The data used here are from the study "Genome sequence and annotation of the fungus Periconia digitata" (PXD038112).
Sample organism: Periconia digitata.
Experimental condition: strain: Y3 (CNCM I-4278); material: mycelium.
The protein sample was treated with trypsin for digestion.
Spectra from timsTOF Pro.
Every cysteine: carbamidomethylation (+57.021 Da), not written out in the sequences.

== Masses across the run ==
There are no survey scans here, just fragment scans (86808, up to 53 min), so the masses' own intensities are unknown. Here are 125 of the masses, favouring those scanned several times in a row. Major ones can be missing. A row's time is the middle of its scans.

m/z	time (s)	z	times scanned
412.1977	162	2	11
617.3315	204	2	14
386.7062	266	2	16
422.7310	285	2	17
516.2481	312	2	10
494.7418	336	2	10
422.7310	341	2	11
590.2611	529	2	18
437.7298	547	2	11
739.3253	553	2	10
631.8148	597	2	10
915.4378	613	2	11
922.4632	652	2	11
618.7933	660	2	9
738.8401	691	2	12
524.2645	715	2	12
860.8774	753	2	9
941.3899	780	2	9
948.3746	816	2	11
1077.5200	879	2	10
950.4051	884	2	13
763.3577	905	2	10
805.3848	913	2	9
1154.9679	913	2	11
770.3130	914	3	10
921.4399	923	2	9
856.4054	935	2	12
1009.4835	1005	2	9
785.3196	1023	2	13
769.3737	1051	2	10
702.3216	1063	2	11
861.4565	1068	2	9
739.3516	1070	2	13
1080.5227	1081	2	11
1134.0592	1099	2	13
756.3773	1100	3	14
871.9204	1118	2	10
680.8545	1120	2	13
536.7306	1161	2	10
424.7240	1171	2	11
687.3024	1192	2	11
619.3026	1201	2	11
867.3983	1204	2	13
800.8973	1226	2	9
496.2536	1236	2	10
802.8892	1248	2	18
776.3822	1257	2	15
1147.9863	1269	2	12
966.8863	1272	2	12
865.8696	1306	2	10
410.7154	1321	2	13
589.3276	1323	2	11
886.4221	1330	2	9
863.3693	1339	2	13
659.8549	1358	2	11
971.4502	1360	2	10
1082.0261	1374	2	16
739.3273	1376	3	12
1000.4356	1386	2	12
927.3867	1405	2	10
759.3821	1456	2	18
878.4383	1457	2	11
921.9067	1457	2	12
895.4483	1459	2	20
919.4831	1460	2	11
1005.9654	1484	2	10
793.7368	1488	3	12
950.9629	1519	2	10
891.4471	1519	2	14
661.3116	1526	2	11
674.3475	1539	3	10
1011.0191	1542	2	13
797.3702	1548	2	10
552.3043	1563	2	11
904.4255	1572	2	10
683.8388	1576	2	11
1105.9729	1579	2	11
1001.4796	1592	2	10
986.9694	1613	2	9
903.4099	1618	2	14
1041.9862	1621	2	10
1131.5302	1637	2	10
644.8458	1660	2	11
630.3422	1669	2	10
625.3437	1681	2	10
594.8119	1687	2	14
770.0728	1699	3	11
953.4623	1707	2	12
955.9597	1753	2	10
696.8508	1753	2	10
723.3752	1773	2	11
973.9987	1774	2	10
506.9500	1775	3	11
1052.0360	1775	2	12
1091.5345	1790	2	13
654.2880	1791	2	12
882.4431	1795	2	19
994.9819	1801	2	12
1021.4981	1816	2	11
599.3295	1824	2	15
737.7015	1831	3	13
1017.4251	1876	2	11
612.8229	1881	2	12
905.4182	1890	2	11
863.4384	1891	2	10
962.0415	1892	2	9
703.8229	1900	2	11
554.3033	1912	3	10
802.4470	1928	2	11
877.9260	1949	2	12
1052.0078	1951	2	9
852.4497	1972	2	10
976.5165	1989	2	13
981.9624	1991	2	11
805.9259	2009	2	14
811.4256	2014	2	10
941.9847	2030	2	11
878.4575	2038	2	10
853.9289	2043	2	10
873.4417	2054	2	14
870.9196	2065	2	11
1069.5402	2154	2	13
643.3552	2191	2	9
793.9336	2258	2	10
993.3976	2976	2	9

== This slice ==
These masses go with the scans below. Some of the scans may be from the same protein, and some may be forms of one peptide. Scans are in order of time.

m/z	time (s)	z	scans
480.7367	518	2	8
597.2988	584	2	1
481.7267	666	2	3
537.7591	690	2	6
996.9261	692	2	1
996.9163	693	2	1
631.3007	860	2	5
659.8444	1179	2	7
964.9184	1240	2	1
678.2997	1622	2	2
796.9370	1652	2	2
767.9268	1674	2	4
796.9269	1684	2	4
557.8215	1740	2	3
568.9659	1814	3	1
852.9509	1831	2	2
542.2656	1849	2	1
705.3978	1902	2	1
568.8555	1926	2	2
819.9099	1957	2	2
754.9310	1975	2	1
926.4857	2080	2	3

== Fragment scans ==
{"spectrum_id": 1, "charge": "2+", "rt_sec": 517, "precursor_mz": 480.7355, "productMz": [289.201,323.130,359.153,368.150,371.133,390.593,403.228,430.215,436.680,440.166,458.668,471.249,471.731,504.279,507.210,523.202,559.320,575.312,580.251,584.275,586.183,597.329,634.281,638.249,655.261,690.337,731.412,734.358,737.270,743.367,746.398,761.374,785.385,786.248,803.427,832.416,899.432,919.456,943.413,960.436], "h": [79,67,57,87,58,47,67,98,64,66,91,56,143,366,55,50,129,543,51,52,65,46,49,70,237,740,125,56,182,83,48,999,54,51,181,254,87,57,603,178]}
Peak identities:
y7	761.374
y6	690.337
y5	575.312
y4	504.279
y8	832.416
b7-H2O	655.261
p-H2O 2+	471.731
b4-H2O	368.150
y7-H2O	743.367
y3	403.228
int(ADAT)	359.153
Top hit: QAADATDIR
ID confidence: secure, 99%
Protein: Uncharacterized protein (PDIGIT_LOCUS217, A0A9W4XNX6)

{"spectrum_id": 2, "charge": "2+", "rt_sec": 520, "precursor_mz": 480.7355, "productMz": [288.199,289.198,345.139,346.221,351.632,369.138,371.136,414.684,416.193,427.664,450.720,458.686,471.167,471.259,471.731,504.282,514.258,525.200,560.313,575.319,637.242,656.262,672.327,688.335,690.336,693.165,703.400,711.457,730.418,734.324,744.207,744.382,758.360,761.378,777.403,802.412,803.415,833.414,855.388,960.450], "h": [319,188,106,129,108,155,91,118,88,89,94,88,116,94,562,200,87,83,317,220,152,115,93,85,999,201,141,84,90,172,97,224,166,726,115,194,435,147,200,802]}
Same precursor as scan 1 and at about the same time. Shared peaks include scan 1's y4, y5, y6 and y7.
Peak identities:
y6	690.336
y7	761.378
p-H2O 2+	471.731
y2	288.199
y5	575.319
y4	504.282
b4-NH3	369.138
b7-NH3	656.262
y6-H2O	672.327
Top hit: QAADATDIR
ID confidence: secure, 99%
Protein: Uncharacterized protein (PDIGIT_LOCUS217, A0A9W4XNX6)

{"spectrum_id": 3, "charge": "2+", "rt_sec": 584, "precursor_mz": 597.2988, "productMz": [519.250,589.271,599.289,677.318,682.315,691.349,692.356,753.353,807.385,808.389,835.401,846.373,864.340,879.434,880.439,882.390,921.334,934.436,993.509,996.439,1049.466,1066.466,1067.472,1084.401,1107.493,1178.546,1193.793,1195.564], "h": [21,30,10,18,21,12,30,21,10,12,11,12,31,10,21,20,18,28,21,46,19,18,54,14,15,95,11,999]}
Peak identities:
y7	691.349
y9	879.434
Top hit: NSLSTPGTSTTK
ID confidence: uncertain, 55%
Protein: Mob1/phocein (PDIGIT_LOCUS10574, A0A9W4XXB8), if the peptide is right
Likely interfering peptide: KANEAYWADK (2+), giving y5 682.315, y6 753.353, b8 934.436, y8 996.439, b9 1049.466, y9 1067.472

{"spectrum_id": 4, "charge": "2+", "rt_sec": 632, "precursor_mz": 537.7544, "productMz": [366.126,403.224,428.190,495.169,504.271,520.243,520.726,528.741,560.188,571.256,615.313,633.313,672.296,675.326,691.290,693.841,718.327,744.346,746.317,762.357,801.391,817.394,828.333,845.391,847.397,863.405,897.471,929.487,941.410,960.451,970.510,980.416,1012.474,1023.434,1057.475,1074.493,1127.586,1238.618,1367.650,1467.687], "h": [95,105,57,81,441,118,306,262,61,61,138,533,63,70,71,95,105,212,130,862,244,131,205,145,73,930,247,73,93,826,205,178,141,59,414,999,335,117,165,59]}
Peak identities:
p	1074.493
y7	863.405
y6	762.357
y8	960.451
y5	633.313
y4	504.271
p-H2O 2+	528.741
y6-H2O	744.346
y7-H2O	845.391
y5-H2O	615.313
y3	403.224
Top hit: NPTEETLDR
ID confidence: secure, 99%
Protein: Mob1/phocein (PDIGIT_LOCUS10574, A0A9W4XXB8)

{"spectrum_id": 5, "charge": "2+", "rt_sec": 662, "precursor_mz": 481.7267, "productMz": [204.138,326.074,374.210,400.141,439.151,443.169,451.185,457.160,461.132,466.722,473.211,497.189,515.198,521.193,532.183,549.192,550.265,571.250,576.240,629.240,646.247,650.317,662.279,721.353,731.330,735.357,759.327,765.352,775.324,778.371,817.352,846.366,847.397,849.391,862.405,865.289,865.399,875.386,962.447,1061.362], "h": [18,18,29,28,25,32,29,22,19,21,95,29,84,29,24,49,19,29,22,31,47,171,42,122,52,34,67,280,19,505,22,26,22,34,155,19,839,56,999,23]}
Peak identities:
y9	865.399
y8	778.371
y6	650.317
y7	721.353
b8	759.327
b7	646.247
y9-H2O	847.397
y2	204.138
Top hit: PSGASDMIGK
ID confidence: secure, 99%
Protein: Uncharacterized protein (PDIGIT_LOCUS217, A0A9W4XNX6)

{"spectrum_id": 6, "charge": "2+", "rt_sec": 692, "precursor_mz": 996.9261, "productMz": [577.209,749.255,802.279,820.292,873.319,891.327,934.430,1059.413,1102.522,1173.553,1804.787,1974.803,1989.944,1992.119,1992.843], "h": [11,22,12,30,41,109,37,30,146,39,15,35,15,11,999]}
Peak identities:
p	1992.843
y10	1102.522
b10	891.327
b10-H2O	873.319
y11	1173.553
y8	934.430
b9	820.292
b12	1059.413
b8	749.255
y18	1804.787
b9-H2O	802.279
b6	577.209
Top hit: STDSGEGDAAPAPTTTEEEK
ID confidence: probable, 90%
Protein: Mob1/phocein (PDIGIT_LOCUS10574, A0A9W4XXB8)

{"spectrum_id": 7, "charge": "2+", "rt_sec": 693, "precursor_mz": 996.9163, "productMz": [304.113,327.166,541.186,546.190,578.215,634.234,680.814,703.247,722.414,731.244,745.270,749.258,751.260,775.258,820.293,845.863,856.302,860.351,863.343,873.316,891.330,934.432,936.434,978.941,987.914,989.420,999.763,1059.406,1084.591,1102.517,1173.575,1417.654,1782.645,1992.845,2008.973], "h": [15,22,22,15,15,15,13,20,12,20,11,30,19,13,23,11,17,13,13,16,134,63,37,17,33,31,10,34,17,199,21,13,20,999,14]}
Same precursor as scan 6 and at about the same time. Shared peaks include scan 6's b8, b9, b10, b12, y8, y10 and y11.
Peak identities:
p	1992.845
y10	1102.517
b10	891.330
y8	934.432
b12	1059.406
p-H2O 2+	987.914
b8	749.258
b9	820.293
y11	1173.575
b8-H2O	731.244
b10-H2O	873.316
b7	634.234
b3	304.113
Top hit: STDSGEGDAAPAPTTTEEEK
ID confidence: probable, 90%
Protein: Mob1/phocein (PDIGIT_LOCUS10574, A0A9W4XXB8)

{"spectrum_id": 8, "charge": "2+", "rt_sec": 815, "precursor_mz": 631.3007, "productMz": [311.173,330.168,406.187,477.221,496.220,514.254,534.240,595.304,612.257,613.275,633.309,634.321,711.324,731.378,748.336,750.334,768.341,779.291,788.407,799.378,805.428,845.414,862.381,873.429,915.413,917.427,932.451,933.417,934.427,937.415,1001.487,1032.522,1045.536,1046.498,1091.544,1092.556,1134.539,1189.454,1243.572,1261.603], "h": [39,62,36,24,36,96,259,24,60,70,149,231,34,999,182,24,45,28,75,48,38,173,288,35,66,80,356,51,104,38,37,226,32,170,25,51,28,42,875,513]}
Peak identities:
y8	862.381
y5	534.240
y7	748.336
y10	1046.498
y6	633.309
b5	514.254
y9-H2O	915.413
b6-NH3	612.257
y9	933.417
b8-NH3	768.341
b3-H2O	311.173
y3	406.187
b7-NH3	711.324
y4	477.221
Top hit: QSLANDVGAACR
ID confidence: secure, 99%
Protein: Fe2OG dioxygenase domain-containing protein (PDIGIT_LOCUS14785, A0A9W4XWX8)

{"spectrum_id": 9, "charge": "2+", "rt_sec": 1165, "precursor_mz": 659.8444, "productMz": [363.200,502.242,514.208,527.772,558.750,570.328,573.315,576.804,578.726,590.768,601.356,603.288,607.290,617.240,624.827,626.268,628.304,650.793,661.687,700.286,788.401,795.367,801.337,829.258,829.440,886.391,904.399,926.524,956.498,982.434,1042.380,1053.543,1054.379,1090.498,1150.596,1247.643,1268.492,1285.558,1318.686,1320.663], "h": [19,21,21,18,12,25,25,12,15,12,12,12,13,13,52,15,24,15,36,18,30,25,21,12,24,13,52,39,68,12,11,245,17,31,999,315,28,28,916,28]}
Peak identities:
y11	1150.596
p	1318.686
y12	1247.643
y10	1053.543
y9	956.498
y7	788.401
y5	570.328
b4	363.200
Top hit: APPPPASMPLGQR
ID confidence: secure, 99%
Protein: Uncharacterized protein (PDIGIT_LOCUS217, A0A9W4XNX6)

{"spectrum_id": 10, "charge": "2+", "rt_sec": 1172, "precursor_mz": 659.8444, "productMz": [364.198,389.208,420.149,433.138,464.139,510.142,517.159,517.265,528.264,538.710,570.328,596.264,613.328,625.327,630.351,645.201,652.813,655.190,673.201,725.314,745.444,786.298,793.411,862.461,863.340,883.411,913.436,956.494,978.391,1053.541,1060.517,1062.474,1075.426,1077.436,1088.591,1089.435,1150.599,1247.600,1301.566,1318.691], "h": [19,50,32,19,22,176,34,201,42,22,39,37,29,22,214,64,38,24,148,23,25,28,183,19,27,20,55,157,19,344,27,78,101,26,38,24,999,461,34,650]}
Peak identities:
y11	1150.599
p	1318.691
y10	1053.541
y9	956.494
y5	570.328
Top hit: APPPPASMPLGQR
ID confidence: outside chance, 35%
Protein: Uncharacterized protein (PDIGIT_LOCUS217, A0A9W4XNX6), if the peptide is right

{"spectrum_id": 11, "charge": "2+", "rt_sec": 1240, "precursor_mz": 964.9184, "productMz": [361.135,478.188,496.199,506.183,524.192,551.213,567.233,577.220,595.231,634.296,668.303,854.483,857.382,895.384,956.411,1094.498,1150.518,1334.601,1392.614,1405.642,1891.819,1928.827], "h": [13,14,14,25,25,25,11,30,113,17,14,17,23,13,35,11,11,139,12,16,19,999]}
Peak identities:
p	1928.827
y14	1334.601
b6	595.231
p-NH3 2+	956.411
b6-H2O	577.220
b5-H2O	506.183
b5	524.192
y6	634.296
y15	1405.642
a5	496.199
b4	361.135
y12	1150.518
Top hit: ESSGYAPSGDTGSVLDSGDK
ID confidence: probable, 90%
Protein: Mob1/phocein (PDIGIT_LOCUS10574, A0A9W4XXB8)

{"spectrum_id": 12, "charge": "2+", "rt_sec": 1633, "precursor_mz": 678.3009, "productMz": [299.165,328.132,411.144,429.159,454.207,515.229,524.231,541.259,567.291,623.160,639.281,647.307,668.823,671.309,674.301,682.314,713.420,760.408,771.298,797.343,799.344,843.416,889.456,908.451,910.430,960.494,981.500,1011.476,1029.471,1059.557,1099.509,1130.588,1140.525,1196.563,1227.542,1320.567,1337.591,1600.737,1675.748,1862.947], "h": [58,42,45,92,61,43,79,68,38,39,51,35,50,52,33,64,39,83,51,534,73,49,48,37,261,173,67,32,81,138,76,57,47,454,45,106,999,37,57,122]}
Peak identities:
y6	797.343
y7	910.430
b4-NH3	429.159
b5-H2O	541.259
y5	682.314
y3	454.207
b7-H2O	771.298
y9	1140.525
y10	1227.542
y4	567.291
b6	674.301
y8	1011.476
Top hit: QSETIDDLCFK
ID confidence: secure, 99%
Protein: Fumarylacetoacetase-like C-terminal domain-containing protein (PDIGIT_LOCUS9109, A0A9W4XPI0)

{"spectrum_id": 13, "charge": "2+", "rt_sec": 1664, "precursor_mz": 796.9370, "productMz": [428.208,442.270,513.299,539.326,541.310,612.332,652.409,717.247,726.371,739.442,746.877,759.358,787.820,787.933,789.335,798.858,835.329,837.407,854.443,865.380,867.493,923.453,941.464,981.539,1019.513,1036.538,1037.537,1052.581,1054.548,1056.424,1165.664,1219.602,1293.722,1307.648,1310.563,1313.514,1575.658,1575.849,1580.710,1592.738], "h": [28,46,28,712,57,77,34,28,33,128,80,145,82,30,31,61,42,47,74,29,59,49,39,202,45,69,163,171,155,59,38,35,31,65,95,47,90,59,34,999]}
Peak identities:
y5	539.326
y9	981.539
y10	1052.581
b10	1054.548
y7	739.442
b6	612.332
b8	854.443
b10-H2O	1036.538
y8	867.493
b9-H2O	923.453
b8-NH3	837.407
y4	442.270
b9	941.464
y11	1165.664
y6	652.409
b7	726.371
y12	1293.722
p-H2O 2+	787.933
b4	428.208
Top hit: LDAQLANQSIPPAVR
ID confidence: secure, 99%
Protein: Uncharacterized protein (PDIGIT_LOCUS217, A0A9W4XNX6)

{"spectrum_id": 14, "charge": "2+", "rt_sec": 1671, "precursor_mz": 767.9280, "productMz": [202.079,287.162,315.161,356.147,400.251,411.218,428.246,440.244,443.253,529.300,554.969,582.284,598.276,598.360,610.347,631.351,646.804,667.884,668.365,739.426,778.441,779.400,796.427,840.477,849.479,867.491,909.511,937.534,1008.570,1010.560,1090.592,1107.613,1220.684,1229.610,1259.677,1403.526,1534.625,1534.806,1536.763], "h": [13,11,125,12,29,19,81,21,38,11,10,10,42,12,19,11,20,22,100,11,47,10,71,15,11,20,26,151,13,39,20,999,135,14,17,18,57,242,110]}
Peak identities:
y11	1107.613
y12	1220.684
b3	315.161
y7	668.365
b4	428.246
y8	796.427
y10	1010.560
y5	443.253
a4	400.251
y9	909.511
int(PTIQ)	440.244
b8	867.491
y11-NH3	1090.592
b4-NH3	411.218
b2	202.079
b7	739.426
b8-H2O	849.479
y8-NH3	779.400
Top hit: SNLLPTIQPQPAGAK
ID confidence: secure, 99%
Protein: Uncharacterized protein (PDIGIT_LOCUS217, A0A9W4XNX6)

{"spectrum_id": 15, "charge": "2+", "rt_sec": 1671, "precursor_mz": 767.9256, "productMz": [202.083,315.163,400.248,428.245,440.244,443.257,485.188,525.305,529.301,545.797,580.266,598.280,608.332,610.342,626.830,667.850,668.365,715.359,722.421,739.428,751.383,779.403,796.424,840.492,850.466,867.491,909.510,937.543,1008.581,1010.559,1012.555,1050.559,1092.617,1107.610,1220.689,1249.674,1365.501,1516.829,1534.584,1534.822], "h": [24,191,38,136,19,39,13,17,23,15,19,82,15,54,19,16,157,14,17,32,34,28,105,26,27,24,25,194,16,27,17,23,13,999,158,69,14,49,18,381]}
Same precursor as scan 14 and at about the same time. The peaks in common include that scan's b8, y5, y7, y8, y9, y10, y11 and y12.
Peak identities:
y11	1107.610
b3	315.163
y12	1220.689
y7	668.365
b4	428.245
y8	796.424
y5	443.257
b7	739.428
y8-NH3	779.403
b8-NH3	850.466
y10	1010.559
y9	909.510
b2	202.083
b8	867.491
int(PTIQ)	440.244
b5	525.305
y11-NH3 2+	545.797
b6-H2O	608.332
b10	1092.617
Top hit: SNLLPTIQPQPAGAK
ID confidence: secure, 99%
Protein: Uncharacterized protein (PDIGIT_LOCUS217, A0A9W4XNX6)

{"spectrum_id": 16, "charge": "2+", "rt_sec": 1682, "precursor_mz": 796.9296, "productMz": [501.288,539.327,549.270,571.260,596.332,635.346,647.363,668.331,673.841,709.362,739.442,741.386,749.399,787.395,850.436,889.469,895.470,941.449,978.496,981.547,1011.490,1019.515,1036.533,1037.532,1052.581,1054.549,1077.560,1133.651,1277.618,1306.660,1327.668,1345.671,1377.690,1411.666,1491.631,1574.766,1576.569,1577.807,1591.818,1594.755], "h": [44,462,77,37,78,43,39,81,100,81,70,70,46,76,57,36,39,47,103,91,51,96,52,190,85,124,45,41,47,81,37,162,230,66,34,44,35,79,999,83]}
The same precursor as scan 13 and at about the same time. Recurring here: scan 13's b10, y5, y7, y9 and y10.
Peak identities:
y5	539.327
b10	1054.549
y9	981.547
y10	1052.581
y7	739.442
b10-H2O	1036.533
y12 2+	647.363
Top hit: LDAQLANQSIPPAVR
ID confidence: probable, 90%
Protein: Uncharacterized protein (PDIGIT_LOCUS217, A0A9W4XNX6)

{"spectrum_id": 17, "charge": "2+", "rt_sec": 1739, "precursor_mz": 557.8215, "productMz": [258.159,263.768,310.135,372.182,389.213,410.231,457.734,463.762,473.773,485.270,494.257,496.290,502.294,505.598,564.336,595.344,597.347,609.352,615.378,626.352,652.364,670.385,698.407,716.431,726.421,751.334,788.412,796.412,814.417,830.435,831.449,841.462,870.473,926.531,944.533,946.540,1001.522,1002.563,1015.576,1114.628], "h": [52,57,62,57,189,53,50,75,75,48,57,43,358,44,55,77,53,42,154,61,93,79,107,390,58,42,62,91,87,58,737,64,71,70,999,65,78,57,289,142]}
Peak identities:
y7	944.533
y6	831.449
y3	389.213
y6-NH3	814.417
y7-H2O 2+	463.762
y7-H2O	926.531
b7	841.462
b6	726.421
y3-NH3	372.182
Top hit: GLIWKQDVR
ID confidence: outside chance, 35%
Protein: Uncharacterized protein (PDIGIT_LOCUS10376, A0A9W4XTQ2), if the peptide is right

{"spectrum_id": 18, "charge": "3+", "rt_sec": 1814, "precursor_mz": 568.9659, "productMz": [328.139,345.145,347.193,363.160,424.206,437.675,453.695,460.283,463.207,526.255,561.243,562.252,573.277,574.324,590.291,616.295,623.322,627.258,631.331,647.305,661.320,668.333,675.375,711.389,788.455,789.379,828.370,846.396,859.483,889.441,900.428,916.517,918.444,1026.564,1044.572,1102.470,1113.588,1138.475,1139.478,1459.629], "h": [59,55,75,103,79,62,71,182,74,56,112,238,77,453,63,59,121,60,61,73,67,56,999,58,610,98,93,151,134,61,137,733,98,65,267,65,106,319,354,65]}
Peak identities:
y6	675.375
y9	916.517
y7	788.455
y5	574.324
y10	1044.572
b5	562.252
y4	460.283
b8	846.396
b9-NH3	900.428
y8	859.483
int(SQF)	363.160
b7	789.379
y3	347.193
b6	661.320
y10-H2O	1026.564
Top hit: AQSQFVQGAITNLTAR
ID confidence: secure, 99%
Protein: Uncharacterized protein (PDIGIT_LOCUS217, A0A9W4XNX6)

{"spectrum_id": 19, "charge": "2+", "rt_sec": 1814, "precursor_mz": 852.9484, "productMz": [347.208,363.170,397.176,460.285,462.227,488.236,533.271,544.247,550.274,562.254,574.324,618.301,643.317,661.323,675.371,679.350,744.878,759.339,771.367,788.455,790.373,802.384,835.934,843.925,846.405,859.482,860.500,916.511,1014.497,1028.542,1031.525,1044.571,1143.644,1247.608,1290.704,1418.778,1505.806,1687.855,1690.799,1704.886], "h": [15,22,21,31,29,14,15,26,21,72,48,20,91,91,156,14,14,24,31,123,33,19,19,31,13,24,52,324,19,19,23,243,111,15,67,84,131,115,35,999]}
Same neutral mass as scan 18, in a different charge state and at about the same time. The peaks in common include that scan's b8, y4, y5, y6, y7, y8, y9 and y10.
Peak identities:
p	1704.886
y9	916.511
y10	1044.571
y6	675.371
y14	1505.806
y7	788.455
y11	1143.644
b6	661.323
b6-H2O	643.317
y13	1418.778
b5	562.254
y12	1290.704
y5	574.324
b7-H2O	771.367
y4	460.285
int(SQFV)	462.227
b5-H2O	544.247
y8	859.482
b4-H2O	397.176
y14-NH3 2+	744.878
b8	846.405
Top hit: AQSQFVQGAITNLTAR
ID confidence: secure, 99%
Protein: Uncharacterized protein (PDIGIT_LOCUS217, A0A9W4XNX6)

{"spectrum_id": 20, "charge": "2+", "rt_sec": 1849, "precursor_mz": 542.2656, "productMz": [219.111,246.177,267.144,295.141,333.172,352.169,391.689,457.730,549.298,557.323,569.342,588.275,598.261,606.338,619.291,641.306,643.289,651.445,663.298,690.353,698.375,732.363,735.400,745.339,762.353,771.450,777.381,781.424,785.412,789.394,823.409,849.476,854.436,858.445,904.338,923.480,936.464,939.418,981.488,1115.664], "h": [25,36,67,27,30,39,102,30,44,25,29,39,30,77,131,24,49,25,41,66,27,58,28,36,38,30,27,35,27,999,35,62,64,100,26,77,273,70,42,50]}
Peak identities:
y7	789.394
y8	936.464
y5	619.291
a2	267.144
y6	732.363
b3	352.169
y2	246.177
b2	295.141
Top hit: FFGLEEDVK
ID confidence: secure, 99%
Protein: Fe2OG dioxygenase domain-containing protein (PDIGIT_LOCUS14785, A0A9W4XWX8)

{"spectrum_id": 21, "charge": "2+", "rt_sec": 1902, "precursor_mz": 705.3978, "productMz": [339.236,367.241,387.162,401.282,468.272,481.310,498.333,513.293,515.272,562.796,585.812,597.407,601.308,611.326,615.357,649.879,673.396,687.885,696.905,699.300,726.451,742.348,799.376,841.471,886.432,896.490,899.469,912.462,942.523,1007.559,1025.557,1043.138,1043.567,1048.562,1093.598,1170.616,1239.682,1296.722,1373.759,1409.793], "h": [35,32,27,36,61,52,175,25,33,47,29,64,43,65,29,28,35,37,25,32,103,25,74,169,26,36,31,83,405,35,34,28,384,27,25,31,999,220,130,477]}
Peak identities:
y11	1239.682
p	1409.793
y8	942.523
y9	1043.567
y12	1296.722
y4	498.333
y7	841.471
y6	726.451
b9	912.462
y5	597.407
b5	468.272
y4-NH3	481.310
y3	401.282
a4	339.236
y9-H2O	1025.557
b4	367.241
y9-H2O 2+	513.293
Top hit: LGPVTTDEVPIIR
ID confidence: secure, 99%
Protein: Fumarylacetoacetase-like C-terminal domain-containing protein (PDIGIT_LOCUS9109, A0A9W4XPI0)

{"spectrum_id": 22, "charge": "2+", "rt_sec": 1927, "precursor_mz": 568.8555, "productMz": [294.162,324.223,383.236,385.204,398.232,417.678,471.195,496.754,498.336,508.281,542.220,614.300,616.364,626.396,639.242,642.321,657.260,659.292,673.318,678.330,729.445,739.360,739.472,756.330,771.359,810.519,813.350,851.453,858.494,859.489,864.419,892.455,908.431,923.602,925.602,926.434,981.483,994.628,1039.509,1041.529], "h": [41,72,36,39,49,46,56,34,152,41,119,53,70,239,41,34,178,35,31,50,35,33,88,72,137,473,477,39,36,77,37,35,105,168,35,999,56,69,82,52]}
Peak identities: no ion series assigned
Top hit: unidentified

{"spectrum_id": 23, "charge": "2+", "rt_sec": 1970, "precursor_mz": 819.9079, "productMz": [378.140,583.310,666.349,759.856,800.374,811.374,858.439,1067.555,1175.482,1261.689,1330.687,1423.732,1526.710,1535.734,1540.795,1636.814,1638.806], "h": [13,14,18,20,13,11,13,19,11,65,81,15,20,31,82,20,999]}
Peak identities:
p	1638.806
y13-H3PO4	1330.687
y12	1261.689
y10	1067.555
b3	378.140
Top hit: LPS[Phospho]PPPIAEDQLGPK
ID confidence: uncertain, 60%
Protein: Mob1/phocein (PDIGIT_LOCUS10574, A0A9W4XXB8), if the peptide is right

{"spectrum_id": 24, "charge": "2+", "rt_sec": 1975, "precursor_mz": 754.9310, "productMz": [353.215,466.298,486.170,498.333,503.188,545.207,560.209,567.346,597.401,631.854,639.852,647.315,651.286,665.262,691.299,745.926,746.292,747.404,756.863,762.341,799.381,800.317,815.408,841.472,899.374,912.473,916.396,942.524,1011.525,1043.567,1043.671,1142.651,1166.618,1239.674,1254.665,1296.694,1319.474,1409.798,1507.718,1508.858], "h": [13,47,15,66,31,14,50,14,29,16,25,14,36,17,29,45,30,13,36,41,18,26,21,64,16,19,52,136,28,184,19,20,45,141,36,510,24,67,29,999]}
Compared with scan 21, this peptide measures about 99.07 Da heavier. Recurring here: that scan's y4, y5, y7, y8, y9, y11 and y12. Moved by the same mass: scan 21's b4 to 466.298 (b5 here), b5 to 567.346 (b6 here), b9 to 1011.525 (b10 here).
Peak identities:
p	1508.858
y12	1296.694
y9	1043.567
y11	1239.674
y8	942.524
y13	1409.798
y4	498.333
y7	841.472
b5	466.298
p-H2O 2+	745.926
y5	597.401
b10	1011.525
y12-H2O 2+	639.852
y10	1142.651
b9	912.473
b6	567.346
Top hit: VLGPVTTDEVPIIR
ID confidence: secure, 99%
Protein: Fumarylacetoacetase-like C-terminal domain-containing protein (PDIGIT_LOCUS9109, A0A9W4XPI0)

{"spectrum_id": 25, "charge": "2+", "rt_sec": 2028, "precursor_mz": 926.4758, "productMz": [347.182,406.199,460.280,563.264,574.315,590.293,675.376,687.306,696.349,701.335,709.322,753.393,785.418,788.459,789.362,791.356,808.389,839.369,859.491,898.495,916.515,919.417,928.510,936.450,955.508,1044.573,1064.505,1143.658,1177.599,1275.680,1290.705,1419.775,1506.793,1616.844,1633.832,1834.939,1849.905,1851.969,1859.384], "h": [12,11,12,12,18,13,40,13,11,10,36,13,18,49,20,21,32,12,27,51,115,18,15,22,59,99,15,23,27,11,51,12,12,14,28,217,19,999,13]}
Against scan 19, this peptide measures about 147.05 Da heavier. Recurring here: that scan's y5, y6, y7, y8, y9, y10, y11 and y12. Moved by the same mass: that scan's b5 to 709.322 (b6 here), b6 to 808.389 (b7 here).
Peak identities:
y9	916.515
y10	1044.573
y9-H2O	898.495
y12	1290.705
y7	788.459
y6	675.376
b6	709.322
b7	808.389
y15	1633.832
y8	859.491
b11	1177.599
y11	1143.658
b8	936.450
b7-NH3	791.356
y5	574.315
b8-NH3	919.417
b10	1064.505
y15-NH3	1616.844
y14 2+	753.393
y4	460.280
Top hit: FAQSQFVQGAITNLTAR
ID confidence: secure, 99%
Protein: Uncharacterized protein (PDIGIT_LOCUS217, A0A9W4XNX6)

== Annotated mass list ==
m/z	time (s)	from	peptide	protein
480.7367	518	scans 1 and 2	QAADATDIR	Uncharacterized protein (A0A9W4XNX6)
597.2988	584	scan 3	NSLSTPGTSTTK (uncertain)	Mob1/phocein (A0A9W4XXB8), if the peptide is right
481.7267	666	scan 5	PSGASDMIGK	Uncharacterized protein (A0A9W4XNX6)
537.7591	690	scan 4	NPTEETLDR	Mob1/phocein (A0A9W4XXB8)
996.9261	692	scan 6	STDSGEGDAAPAPTTTEEEK	Mob1/phocein (A0A9W4XXB8)
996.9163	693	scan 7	STDSGEGDAAPAPTTTEEEK	Mob1/phocein (A0A9W4XXB8)
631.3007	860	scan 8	QSLANDVGAACR	Fe2OG dioxygenase domain-containing protein (A0A9W4XWX8)
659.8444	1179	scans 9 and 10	APPPPASMPLGQR	Uncharacterized protein (A0A9W4XNX6)
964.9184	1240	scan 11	ESSGYAPSGDTGSVLDSGDK	Mob1/phocein (A0A9W4XXB8)
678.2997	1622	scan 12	QSETIDDLCFK	Fumarylacetoacetase-like C-terminal domain-containing protein (A0A9W4XPI0)
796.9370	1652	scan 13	LDAQLANQSIPPAVR	Uncharacterized protein (A0A9W4XNX6)
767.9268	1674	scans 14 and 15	SNLLPTIQPQPAGAK	Uncharacterized protein (A0A9W4XNX6)
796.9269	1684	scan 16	LDAQLANQSIPPAVR	Uncharacterized protein (A0A9W4XNX6)
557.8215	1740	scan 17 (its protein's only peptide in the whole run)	GLIWKQDVR (only a guess)	Uncharacterized protein (A0A9W4XTQ2), if the peptide is right (rests on one peptide)
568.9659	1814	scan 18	AQSQFVQGAITNLTAR	Uncharacterized protein (A0A9W4XNX6)
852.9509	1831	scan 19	AQSQFVQGAITNLTAR	Uncharacterized protein (A0A9W4XNX6)
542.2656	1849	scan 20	FFGLEEDVK	Fe2OG dioxygenase domain-containing protein (A0A9W4XWX8)
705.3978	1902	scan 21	LGPVTTDEVPIIR	Fumarylacetoacetase-like C-terminal domain-containing protein (A0A9W4XPI0)
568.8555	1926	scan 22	not assigned	-
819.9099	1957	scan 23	LPS[Phospho]PPPIAEDQLGPK (uncertain)	Mob1/phocein (A0A9W4XXB8), if the peptide is right
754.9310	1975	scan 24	VLGPVTTDEVPIIR	Fumarylacetoacetase-like C-terminal domain-containing protein (A0A9W4XPI0)
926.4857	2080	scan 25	FAQSQFVQGAITNLTAR	Uncharacterized protein (A0A9W4XNX6)

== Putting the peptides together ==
- Scans 1, 2, 5, 9, 13, 14, 15, 16, 18, 19 and 25: 7 peptides of Uncharacterized protein (PDIGIT_LOCUS217, A0A9W4XNX6). These scans cover residues 53-65, 185-209, 259-290 and 302-310 of its 324 residues. Scan 10 may belong here too.
- Scans 4, 6, 7 and 11: 3 peptides of Mob1/phocein (PDIGIT_LOCUS10574, A0A9W4XXB8). These scans cover residues 293-312, 471-490 and 499-507 of its 565 residues. Scans 3 and 23 may belong here too.
- Scans 8 and 20: 2 peptides of Fe2OG dioxygenase domain-containing protein (PDIGIT_LOCUS14785, A0A9W4XWX8). These scans cover residues 55-66 and 93-101 of its 387 residues.
- Scans 12, 21 and 24: 3 peptides of Fumarylacetoacetase-like C-terminal domain-containing protein (PDIGIT_LOCUS9109, A0A9W4XPI0). These scans cover residues 69-82 and 224-234 of its 295 residues.